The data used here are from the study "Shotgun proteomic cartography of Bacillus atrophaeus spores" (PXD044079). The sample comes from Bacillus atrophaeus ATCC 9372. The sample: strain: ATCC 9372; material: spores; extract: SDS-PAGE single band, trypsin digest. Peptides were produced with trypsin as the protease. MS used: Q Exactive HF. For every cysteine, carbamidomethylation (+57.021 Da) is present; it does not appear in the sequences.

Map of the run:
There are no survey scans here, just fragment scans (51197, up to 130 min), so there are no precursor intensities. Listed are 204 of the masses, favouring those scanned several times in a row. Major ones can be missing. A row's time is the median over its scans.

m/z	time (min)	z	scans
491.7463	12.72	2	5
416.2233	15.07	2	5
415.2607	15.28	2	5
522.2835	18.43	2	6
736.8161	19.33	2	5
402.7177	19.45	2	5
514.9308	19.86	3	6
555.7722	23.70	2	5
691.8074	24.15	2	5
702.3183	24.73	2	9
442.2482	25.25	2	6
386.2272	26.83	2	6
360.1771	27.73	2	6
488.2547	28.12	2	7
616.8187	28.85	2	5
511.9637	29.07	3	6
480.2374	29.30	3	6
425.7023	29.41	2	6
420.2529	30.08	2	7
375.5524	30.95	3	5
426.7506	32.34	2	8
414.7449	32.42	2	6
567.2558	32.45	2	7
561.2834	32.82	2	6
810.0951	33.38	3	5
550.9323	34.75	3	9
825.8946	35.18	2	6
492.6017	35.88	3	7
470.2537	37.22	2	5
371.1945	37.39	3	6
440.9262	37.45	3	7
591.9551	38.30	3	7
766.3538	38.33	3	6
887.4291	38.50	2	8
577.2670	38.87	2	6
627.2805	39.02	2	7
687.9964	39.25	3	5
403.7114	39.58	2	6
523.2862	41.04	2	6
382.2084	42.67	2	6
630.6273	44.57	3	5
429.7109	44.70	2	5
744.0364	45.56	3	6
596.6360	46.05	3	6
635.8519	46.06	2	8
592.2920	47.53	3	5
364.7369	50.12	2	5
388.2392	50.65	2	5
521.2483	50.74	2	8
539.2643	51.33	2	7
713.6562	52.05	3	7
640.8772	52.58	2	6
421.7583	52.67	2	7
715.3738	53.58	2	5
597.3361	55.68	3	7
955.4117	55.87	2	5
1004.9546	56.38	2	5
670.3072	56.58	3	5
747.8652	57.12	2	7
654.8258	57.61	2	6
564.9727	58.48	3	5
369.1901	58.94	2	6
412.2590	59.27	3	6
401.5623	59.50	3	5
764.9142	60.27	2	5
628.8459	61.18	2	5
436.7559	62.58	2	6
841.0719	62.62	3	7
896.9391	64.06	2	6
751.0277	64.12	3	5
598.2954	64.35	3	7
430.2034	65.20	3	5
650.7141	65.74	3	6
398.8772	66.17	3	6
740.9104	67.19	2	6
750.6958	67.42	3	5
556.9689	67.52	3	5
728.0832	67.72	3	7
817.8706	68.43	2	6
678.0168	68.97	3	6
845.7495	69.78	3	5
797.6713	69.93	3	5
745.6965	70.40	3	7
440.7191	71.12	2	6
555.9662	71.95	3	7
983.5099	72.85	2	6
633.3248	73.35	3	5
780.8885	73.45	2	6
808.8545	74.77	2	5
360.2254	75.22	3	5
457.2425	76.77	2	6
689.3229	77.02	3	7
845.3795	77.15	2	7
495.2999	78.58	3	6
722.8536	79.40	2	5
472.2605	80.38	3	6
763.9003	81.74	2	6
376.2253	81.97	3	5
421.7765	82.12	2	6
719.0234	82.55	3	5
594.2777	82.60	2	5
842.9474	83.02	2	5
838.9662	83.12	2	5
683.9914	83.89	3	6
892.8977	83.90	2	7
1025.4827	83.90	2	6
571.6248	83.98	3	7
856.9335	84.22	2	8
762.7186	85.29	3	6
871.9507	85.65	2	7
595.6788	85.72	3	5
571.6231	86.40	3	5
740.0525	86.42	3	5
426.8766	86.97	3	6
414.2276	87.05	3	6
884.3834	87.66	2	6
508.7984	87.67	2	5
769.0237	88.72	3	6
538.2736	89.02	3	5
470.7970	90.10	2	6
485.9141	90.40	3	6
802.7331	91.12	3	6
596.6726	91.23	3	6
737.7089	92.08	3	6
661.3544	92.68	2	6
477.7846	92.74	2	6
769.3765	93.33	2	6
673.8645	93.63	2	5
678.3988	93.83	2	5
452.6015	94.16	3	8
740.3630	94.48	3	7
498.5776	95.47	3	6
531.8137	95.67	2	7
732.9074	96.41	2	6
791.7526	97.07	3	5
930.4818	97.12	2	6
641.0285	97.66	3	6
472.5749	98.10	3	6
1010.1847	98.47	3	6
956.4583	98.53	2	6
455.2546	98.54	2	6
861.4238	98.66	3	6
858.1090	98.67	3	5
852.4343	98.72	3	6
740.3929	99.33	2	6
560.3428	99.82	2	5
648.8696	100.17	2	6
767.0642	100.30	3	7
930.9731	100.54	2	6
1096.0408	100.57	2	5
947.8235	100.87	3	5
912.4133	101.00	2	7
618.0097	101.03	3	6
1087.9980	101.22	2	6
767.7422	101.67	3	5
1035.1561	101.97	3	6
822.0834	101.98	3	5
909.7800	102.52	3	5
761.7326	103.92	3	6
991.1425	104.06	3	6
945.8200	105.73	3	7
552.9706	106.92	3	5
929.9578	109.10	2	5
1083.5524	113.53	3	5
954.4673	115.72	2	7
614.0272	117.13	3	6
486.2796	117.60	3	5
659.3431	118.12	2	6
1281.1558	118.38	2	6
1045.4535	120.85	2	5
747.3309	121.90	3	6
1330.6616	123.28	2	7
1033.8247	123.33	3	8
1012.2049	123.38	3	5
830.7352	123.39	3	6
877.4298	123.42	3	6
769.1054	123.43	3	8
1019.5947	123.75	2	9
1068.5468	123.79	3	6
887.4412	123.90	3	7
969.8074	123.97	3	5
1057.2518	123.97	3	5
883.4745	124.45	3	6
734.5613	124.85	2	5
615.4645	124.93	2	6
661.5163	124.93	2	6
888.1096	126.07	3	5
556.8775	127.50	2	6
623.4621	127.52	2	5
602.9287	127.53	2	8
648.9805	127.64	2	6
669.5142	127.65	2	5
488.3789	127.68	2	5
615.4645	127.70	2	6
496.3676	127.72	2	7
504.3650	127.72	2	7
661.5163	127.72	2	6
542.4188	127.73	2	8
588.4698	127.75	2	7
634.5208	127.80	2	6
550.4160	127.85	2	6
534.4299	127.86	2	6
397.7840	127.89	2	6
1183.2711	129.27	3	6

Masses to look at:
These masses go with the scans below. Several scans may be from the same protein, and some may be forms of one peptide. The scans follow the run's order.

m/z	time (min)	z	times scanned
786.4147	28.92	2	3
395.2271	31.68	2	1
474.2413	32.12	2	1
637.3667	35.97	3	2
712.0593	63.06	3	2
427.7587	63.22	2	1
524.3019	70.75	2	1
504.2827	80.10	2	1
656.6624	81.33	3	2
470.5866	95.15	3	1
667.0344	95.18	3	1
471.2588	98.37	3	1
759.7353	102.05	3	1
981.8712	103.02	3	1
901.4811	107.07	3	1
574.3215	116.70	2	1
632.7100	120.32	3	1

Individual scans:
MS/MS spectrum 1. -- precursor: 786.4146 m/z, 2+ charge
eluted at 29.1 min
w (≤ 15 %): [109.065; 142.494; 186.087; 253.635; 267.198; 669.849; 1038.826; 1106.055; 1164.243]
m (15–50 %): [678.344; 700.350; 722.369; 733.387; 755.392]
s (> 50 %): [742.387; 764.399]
Candidate: no confident match

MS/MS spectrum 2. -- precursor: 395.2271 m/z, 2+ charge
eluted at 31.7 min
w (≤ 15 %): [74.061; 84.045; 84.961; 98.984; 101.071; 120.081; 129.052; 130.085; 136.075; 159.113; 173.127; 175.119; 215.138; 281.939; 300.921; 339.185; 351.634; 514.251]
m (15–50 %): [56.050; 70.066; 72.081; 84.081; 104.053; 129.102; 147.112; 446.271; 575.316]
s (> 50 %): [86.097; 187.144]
Candidate: TIEGTIR
Reliability: very weak
Protein: Permease (BATR1942_11425, A0ABM5LZM3), if the peptide is right
Peaks accounted for: 74.06: a1 | 84.05: imm(E-18) | 86.10: imm(L/I) | 175.12: y1 | 187.14: a2 | 215.14: b2 | 446.27: y4 | 575.32: y5

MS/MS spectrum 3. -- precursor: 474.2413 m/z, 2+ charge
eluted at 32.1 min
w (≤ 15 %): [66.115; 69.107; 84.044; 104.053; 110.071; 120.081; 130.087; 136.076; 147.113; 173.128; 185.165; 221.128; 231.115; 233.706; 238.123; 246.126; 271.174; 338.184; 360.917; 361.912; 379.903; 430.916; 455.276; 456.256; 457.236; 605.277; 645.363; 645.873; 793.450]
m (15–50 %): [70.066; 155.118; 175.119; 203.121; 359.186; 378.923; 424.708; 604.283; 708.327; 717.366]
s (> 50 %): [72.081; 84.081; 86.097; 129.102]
Candidate: VMLEHYR
Reliability: very strong
Protein: YugO (BATR1942_13505, A0ABM5M0N5)
Peaks accounted for: 72.08: imm(V) | 84.04: imm(E-18) | 86.10: imm(L/I) | 104.05: imm(M) | 110.07: imm(H) | 136.08: imm(Y) | 175.12: y1 | 203.12: a2 | 231.12: b2 | 338.18: y2 | 359.19: y5^2+ | 424.71: y6^2+ | 604.28: y4 | 717.37: y5

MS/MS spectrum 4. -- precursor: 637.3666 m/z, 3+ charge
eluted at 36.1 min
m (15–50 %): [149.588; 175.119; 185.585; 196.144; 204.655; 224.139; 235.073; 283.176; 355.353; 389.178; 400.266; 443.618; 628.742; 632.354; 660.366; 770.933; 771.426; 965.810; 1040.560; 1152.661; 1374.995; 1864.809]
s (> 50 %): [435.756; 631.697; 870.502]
Candidate: QLKPYQPGKPIEEVKR
Reliability: strong
Protein: Histidinol-phosphate aminotransferase (hisC, A0ABM5LY17)
Peaks accounted for: 175.12: y1 | 224.14: b2-18 | 283.18: int PGK | 435.76: y7^2+ | 631.70: precursor-17^3+ | 632.35: y11-17^2+ | 660.37: y5 | 770.93: y13^2+ | 870.50: y7 | 1152.66: y10

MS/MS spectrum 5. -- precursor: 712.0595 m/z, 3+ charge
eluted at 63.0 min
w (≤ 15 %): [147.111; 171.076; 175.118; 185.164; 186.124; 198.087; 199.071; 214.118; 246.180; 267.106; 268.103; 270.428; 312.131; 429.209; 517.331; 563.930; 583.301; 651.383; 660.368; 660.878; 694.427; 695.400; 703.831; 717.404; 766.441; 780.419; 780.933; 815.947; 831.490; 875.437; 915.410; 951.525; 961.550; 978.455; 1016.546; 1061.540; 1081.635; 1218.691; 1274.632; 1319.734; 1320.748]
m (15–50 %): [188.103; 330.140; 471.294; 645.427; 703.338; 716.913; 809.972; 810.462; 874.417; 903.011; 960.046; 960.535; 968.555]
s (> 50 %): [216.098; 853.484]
Candidate: NTNVSSVITHLHADKGTLVK
Reliability: very strong
Protein: histidine kinase (BATR1942_12335, A0ABM5LZR2)
Peaks accounted for: 147.11: y1 | 186.12: int KG | 188.10: a2 | 198.09: b2-18 | 199.07: b2-17 | 214.12: int NV | 216.10: b2 | 246.18: y2 | 312.13: b3-18 | 330.14: b3 | 429.21: b4 | 517.33: y5 | 645.43: y6 | 651.38: y12-18^2+ | 660.37: y12^2+ | 716.91: y13^2+ | 766.44: y14^2+ | 809.97: y15^2+ | 831.49: y8 | 853.48: y16^2+ | 903.01: y17^2+ | 951.53: y9-17 | 960.05: y18^2+ | 968.56: y9 | 1081.64: y10 | 1218.69: y11 | 1319.73: y12 | 1320.75: y12 isotope

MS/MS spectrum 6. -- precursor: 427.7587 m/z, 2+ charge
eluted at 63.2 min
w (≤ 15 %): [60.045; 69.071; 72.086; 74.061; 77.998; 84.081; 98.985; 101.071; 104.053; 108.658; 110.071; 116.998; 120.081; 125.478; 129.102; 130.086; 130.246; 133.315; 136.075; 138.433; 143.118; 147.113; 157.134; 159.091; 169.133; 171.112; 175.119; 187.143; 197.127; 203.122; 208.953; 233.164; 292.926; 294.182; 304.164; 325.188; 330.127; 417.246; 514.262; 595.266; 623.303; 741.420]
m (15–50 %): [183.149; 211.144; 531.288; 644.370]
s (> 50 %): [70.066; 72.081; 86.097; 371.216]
Candidate: LPINIER
Reliability: very strong
Protein: histidine kinase (BATR1942_12335, A0ABM5LZR2)
Peaks accounted for: 70.07: imm(P) | 86.10: imm(L/I) | 175.12: y1 | 183.15: a2 | 211.14: b2 | 304.16: y2 | 325.19: int PIN | 371.22: y6^2+ | 417.25: y3 | 514.26: y4-17 | 531.29: y4 | 644.37: y5 | 741.42: y6

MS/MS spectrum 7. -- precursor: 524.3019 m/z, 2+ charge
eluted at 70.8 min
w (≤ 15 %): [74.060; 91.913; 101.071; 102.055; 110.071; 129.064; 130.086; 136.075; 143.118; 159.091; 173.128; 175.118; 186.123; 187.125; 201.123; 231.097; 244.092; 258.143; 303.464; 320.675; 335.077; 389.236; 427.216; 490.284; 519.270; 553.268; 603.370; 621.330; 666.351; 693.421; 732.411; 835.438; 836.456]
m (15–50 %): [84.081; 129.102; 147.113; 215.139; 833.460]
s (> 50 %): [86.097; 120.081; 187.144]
Candidate: TLTELTLEK
Reliability: very strong
Protein: YugO (BATR1942_13505, A0ABM5M0N5)
Peaks accounted for: 74.06: a1 | 84.08: imm(K-17) | 86.10: imm(L/I) | 102.06: imm(E) | 129.10: y1-18 | 130.09: y1-17 | 147.11: y1 | 187.14: a2 | 215.14: b2 | 231.10: int TE | 258.14: y2-18 | 389.24: y3 | 427.22: b4-18 | 490.28: y4 | 603.37: y5 | 732.41: y6 | 833.46: y7

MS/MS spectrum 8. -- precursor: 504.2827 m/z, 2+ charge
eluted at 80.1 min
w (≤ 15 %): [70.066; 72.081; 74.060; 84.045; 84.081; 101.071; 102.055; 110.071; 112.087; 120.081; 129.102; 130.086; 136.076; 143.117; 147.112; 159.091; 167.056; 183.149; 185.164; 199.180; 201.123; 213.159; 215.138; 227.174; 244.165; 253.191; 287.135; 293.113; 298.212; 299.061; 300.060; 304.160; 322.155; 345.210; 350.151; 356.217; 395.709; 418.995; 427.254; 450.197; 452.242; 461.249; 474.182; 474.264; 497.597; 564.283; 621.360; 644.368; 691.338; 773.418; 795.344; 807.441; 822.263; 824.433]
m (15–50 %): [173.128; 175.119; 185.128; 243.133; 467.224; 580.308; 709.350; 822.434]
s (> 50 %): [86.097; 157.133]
Candidate: TVWYLTPK
Reliability: moderate
Protein: Permease (BATR1942_11425, A0ABM5LZM3), if the peptide is right
Peaks accounted for: 70.07: imm(P) | 72.08: imm(V) | 74.06: a1 | 84.08: imm(K-17) | 86.10: imm(L/I) | 129.10: y1-18 | 130.09: y1-17 | 136.08: imm(Y) | 147.11: y1 | 159.09: imm(W) | 173.13: a2 | 201.12: b2 | 244.17: y2 | 345.21: y3 | 395.71: y6-17^2+ | 564.28: int WYLT | 621.36: y5 | 807.44: y6

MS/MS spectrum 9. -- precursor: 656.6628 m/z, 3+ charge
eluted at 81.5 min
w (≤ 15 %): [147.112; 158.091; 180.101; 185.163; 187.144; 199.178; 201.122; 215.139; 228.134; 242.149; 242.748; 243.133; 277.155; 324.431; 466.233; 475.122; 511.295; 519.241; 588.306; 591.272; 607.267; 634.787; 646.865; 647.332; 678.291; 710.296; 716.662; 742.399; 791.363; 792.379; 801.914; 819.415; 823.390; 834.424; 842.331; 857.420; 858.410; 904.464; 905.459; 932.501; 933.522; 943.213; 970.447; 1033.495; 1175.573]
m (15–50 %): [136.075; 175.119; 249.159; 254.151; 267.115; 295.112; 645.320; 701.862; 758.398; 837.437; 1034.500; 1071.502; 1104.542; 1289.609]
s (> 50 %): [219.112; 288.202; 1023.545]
Candidate: YMASLLNAGDLTAKENEK
Reliability: very strong
Protein: histidine kinase (BATR1942_12335, A0ABM5LZR2)
Peaks accounted for: 136.08: imm(Y) | 147.11: y1 | 267.12: a2 | 295.11: b2 | 519.24: y4 | 588.31: y11^2+ | 645.32: y12^2+ | 647.33: y5 | 701.86: y13^2+ | 758.40: y14^2+ | 801.91: y15^2+ | 819.42: y7 | 837.44: y16^2+ | 932.50: y8 | 1104.54: y10 | 1175.57: y11 | 1289.61: y12

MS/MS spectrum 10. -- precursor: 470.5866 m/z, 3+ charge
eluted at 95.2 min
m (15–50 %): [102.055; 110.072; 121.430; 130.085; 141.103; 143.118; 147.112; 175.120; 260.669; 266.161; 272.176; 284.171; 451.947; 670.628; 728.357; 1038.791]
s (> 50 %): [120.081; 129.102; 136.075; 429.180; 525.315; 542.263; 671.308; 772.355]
Candidate: M(+15.99)LGE(-18.01)IETLLQHK
Reliability: weak
Other candidates: M(+15.99)LGEIE(-18.01)TLLQHK, very weak; M(+15.99)LGEIET(-18.01)LLQHK, very weak
Same sequence; the site is what is uncertain.
Protein: histidine kinase (BATR1942_12335, A0ABM5LZR2)
Peaks accounted for, taking the likeliest candidate: 102.06: imm(E) | 110.07: imm(H) | 129.10: y1-18 | 130.09: y1-17 | 147.11: y1 | 266.16: y2-18 | 284.17: y2 | 429.18: b4 | 525.32: y4 | 542.26: b5 | 671.31: b6 | 772.36: b7

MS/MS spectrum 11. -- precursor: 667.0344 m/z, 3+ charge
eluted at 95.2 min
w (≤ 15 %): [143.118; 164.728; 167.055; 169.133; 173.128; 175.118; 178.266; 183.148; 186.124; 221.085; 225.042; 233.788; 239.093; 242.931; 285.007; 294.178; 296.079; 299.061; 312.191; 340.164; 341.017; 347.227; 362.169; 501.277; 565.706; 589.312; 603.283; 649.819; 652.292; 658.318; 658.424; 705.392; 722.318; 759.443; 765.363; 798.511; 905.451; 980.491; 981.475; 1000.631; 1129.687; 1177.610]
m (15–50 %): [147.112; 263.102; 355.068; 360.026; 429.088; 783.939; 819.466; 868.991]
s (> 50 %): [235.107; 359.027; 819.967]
Candidate: DFVANVSHELKTPITSIK
Reliability: strong
Protein: histidine kinase (BATR1942_12335, A0ABM5LZR2)
Peaks accounted for: 147.11: y1 | 235.11: a2 | 263.10: b2 | 294.18: int TPI-18 | 312.19: int TPI | 347.23: y3 | 362.17: b3 | 658.42: y6 | 759.44: y7 | 783.94: y14^2+ | 819.47: y15^2+ | 819.97: y15^2+ isotope | 868.99: y16^2+ | 1000.63: y9 | 1129.69: y10

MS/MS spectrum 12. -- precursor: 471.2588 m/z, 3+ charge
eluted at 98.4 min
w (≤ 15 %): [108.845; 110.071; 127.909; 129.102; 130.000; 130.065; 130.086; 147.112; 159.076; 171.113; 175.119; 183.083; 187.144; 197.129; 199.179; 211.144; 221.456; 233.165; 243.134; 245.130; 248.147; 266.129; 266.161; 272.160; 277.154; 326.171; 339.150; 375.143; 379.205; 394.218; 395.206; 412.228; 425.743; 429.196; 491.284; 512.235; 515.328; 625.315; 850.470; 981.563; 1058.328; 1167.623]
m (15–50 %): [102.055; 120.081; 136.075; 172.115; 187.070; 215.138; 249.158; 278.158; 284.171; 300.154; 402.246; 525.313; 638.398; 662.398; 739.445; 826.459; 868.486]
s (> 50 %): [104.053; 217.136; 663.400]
Candidate: MLGEIETLLQHK
Reliability: very strong
Protein: histidine kinase (BATR1942_12335, A0ABM5LZR2)
Peaks accounted for: 102.06: imm(E) | 104.05: imm(M) | 110.07: imm(H) | 129.10: y1-18 | 130.09: y1-17 | 147.11: y1 | 159.08: int GE-28 | 171.11: int LG | 187.07: int GE | 187.14: int TL-28 | 197.13: int TL-18 | 215.14: int TL | 217.14: a2 | 243.13: int EI | 245.13: b2 | 266.16: y2-18 | 284.17: y2 | 300.15: int LGE | 379.21: int LQH | 394.22: y3-18 | 395.21: y3-17 | 412.23: y3 | 425.74: y7-18^2+ | 429.20: int GEIE | 491.28: y8^2+ | 525.31: y4 | 638.40: y5 | 739.45: y6 | 850.47: y7-18 | 868.49: y7 | 981.56: y8 | 1167.62: y10

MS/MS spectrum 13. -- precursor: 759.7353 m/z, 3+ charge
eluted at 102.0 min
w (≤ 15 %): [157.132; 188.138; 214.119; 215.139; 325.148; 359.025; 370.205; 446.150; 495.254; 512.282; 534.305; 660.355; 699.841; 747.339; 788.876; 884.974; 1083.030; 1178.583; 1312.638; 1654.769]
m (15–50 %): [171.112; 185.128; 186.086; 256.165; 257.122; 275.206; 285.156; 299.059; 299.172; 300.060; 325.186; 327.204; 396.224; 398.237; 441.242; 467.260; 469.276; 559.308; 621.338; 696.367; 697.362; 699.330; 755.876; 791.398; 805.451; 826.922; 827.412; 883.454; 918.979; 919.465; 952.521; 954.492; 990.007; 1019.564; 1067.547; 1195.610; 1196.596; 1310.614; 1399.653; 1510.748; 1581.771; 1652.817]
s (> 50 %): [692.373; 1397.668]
Candidate: LGQAAAIAALSDQDFIASCVKK
Reliability: very strong
Protein: Histidinol-phosphate aminotransferase (hisC, A0ABM5LY17)
Peaks accounted for: 157.13: int AI-28 | 171.11: b2 | 185.13: int AI | 186.09: int GQ | 214.12: int AAA | 256.17: int AAI | 257.12: int GQA | 275.21: y2 | 299.17: b3 | 370.21: b4 | 441.24: b5 | 446.15: int SDQD | 495.25: b6-17 | 512.28: b6 | 534.31: y4 | 621.34: y5 | 692.37: y6 | 699.33: y12^2+ | 755.88: y13^2+ | 791.40: y14^2+ | 805.45: y7 | 826.92: y15^2+ | 883.45: y16^2+ | 918.98: y17^2+ | 952.52: y8 | 954.49: y18^2+ | 990.01: y19^2+ | 1067.55: y9 | 1178.58: y10-17 | 1195.61: y10 | 1310.61: y11 | 1397.67: y12 | 1510.75: y13 | 1581.77: y14 | 1652.82: y15

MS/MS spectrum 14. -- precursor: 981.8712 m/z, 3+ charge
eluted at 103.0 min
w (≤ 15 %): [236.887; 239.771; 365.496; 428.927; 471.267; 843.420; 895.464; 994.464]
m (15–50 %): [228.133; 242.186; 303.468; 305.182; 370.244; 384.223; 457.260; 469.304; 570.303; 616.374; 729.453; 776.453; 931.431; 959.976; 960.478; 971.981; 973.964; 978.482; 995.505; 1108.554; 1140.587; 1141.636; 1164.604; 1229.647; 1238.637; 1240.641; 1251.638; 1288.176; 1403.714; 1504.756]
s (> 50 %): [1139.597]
Candidate: LKQVFLNLANNALTYTPEHGTVTISAK
Reliability: strong
Protein: histidine kinase (BATR1942_12335, A0ABM5LZR2)
Peaks accounted for: 228.13: int QV | 242.19: b2 | 305.18: y3 | 370.24: b3 | 457.26: y9^2+ | 469.30: b4 | 570.30: y11^2+ | 616.37: b5 | 729.45: b6 | 776.45: y8 | 1139.60: y11 | 1164.60: y22^2+ | 1229.65: y23-17^2+ | 1240.64: y12 | 1403.71: y13 | 1504.76: y14

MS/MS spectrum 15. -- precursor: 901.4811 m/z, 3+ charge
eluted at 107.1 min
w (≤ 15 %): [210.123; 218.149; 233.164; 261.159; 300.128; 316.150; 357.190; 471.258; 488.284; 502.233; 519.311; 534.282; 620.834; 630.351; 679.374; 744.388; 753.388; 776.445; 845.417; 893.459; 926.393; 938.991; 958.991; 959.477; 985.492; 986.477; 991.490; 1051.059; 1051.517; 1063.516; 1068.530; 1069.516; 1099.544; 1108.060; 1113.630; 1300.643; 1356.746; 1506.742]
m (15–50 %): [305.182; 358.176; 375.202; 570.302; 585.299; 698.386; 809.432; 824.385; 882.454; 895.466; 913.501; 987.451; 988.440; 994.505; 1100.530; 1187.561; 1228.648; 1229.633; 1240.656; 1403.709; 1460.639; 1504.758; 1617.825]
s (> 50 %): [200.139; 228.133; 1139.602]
Compared with scan 14, the neutral mass is about 241.17 Da lighter. Shared peaks include scan 14's y3, y8, y11, y11^2+, y12, y13 and y14. Shifted by that mass: that scan's b4 to 228.13 (b2 here), b5 to 375.20 (b3 here), b6 to 488.28 (b4 here).
Candidate: QVFLNLANNALTYTPEHGTVTISAK
Reliability: very strong
Protein: histidine kinase (BATR1942_12335, A0ABM5LZR2)
Peaks accounted for: 200.14: a2 | 210.12: b2-18 | 218.15: y2 | 228.13: b2 | 233.16: int FL-28 | 261.16: int FL | 300.13: int ANN | 305.18: y3 | 357.19: b3-18 | 358.18: b3-17 | 375.20: b3 | 471.26: b4-17 | 488.28: b4 | 519.31: y5 | 570.30: y11^2+ | 585.30: b5-17 | 620.83: y12^2+ | 698.39: b6-17 | 776.45: y8 | 809.43: y15^2+ | 893.46: y17-17^2+ | 895.47: precursor-18^3+ | 913.50: y9 | 958.99: y18^2+ | 985.49: y19-18^2+ | 994.51: y19^2+ | 1051.06: y20^2+ | 1068.53: b10-17 | 1099.54: y21-17^2+ | 1108.06: y21^2+ | 1139.60: y11 | 1229.63: y23-17^2+ | 1240.66: y12 | 1403.71: y13 | 1504.76: y14 | 1617.83: y15

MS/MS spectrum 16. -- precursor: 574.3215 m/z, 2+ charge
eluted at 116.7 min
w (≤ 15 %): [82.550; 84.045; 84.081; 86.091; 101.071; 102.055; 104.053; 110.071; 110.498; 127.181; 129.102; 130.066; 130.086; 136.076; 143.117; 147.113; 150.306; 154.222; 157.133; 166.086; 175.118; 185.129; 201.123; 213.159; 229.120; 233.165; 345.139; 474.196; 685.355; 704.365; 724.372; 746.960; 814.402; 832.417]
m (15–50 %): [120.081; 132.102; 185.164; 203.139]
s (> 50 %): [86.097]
Candidate: VLQTDQFLAL
Reliability: very strong
Protein: YugO (BATR1942_13505, A0ABM5M0N5)
Peaks accounted for: 84.05: imm(Q-17) | 86.10: imm(L/I) | 101.07: imm(Q) | 120.08: imm(F) | 132.10: y1 | 185.13: y2-18 | 185.16: a2 | 203.14: y2 | 213.16: b2 | 345.14: int QTD | 685.36: b6 | 814.40: b7-18 | 832.42: b7

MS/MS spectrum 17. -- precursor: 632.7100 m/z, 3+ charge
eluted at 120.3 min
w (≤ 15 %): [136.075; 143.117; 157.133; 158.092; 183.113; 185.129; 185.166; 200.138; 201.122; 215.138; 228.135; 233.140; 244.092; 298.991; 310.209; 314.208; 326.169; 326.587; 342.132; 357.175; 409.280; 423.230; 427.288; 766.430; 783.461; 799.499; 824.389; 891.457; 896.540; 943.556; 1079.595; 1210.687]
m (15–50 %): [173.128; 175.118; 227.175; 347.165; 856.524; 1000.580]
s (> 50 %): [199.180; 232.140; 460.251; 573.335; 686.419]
Candidate: LLTVIENIGSGLILIDGR
Reliability: very strong
Protein: histidine kinase (BATR1942_12335, A0ABM5LZR2)
Peaks accounted for: 158.09: y1-17 | 173.13: int TV-28 | 175.12: y1 | 183.11: int TV-18 | 199.18: a2 | 200.14: int NI-28 | 201.12: int TV | 215.14: int LT | 227.18: b2 | 228.14: int NI | 232.14: y2 | 244.09: int EN | 310.21: b3-18 | 314.21: int LTV | 347.17: y3 | 357.18: int IEN | 409.28: b4-18 | 427.29: b4 | 460.25: y4 | 573.34: y5 | 686.42: y6 | 766.43: b7-17 | 783.46: b7 | 799.50: y7 | 856.52: y8 | 896.54: b8 | 943.56: y9 | 1000.58: y10 | 1079.60: b11-18 | 1210.69: b12

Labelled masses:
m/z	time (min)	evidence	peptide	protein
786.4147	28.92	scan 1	unlabelled	-
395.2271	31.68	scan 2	TIEGTIR (only a guess)	Permease (A0ABM5LZM3), if the peptide is right
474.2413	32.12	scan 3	VMLEHYR	YugO (A0ABM5M0N5)
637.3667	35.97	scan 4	QLKPYQPGKPIEEVKR	hisC
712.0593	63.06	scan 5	NTNVSSVITHLHADKGTLVK	histidine kinase (A0ABM5LZR2)
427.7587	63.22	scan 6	LPINIER	histidine kinase (A0ABM5LZR2)
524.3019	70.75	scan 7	TLTELTLEK	YugO (A0ABM5M0N5)
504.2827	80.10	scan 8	TVWYLTPK (uncertain)	Permease (A0ABM5LZM3), if the peptide is right
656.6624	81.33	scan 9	YMASLLNAGDLTAKENEK	histidine kinase (A0ABM5LZR2)
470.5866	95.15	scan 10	M(+15.99)LGE(-18.01)IETLLQHK (site uncertain)	histidine kinase (A0ABM5LZR2)
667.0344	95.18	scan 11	DFVANVSHELKTPITSIK	histidine kinase (A0ABM5LZR2)
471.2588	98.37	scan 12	MLGEIETLLQHK	histidine kinase (A0ABM5LZR2)
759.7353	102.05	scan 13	LGQAAAIAALSDQDFIASCVKK	hisC
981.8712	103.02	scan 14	LKQVFLNLANNALTYTPEHGTVTISAK	histidine kinase (A0ABM5LZR2)
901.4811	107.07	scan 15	QVFLNLANNALTYTPEHGTVTISAK	histidine kinase (A0ABM5LZR2)
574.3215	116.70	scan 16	VLQTDQFLAL	YugO (A0ABM5M0N5)
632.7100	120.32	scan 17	LLTVIENIGSGLILIDGR	histidine kinase (A0ABM5LZR2)

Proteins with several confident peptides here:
- Scans 3, 7 and 16: 3 peptides of YugO (BATR1942_13505, A0ABM5M0N5). These scans cover residues 246-252, 262-270 and 319-328 of its 328 residues.
- Scans 4 and 13: 2 peptides of Histidinol-phosphate aminotransferase (hisC, A0ABM5LY17). These scans cover residues 9-24 and 257-278 of its 360 residues.
- Scans 5, 6, 9, 10, 11, 12, 14, 15 and 17: 8 peptides of histidine kinase (BATR1942_12335, A0ABM5LZR2). These scans cover residues 49-66, 95-114, 238-255, 310-316, 355-372, 433-444 and 470-496 of its 578 residues.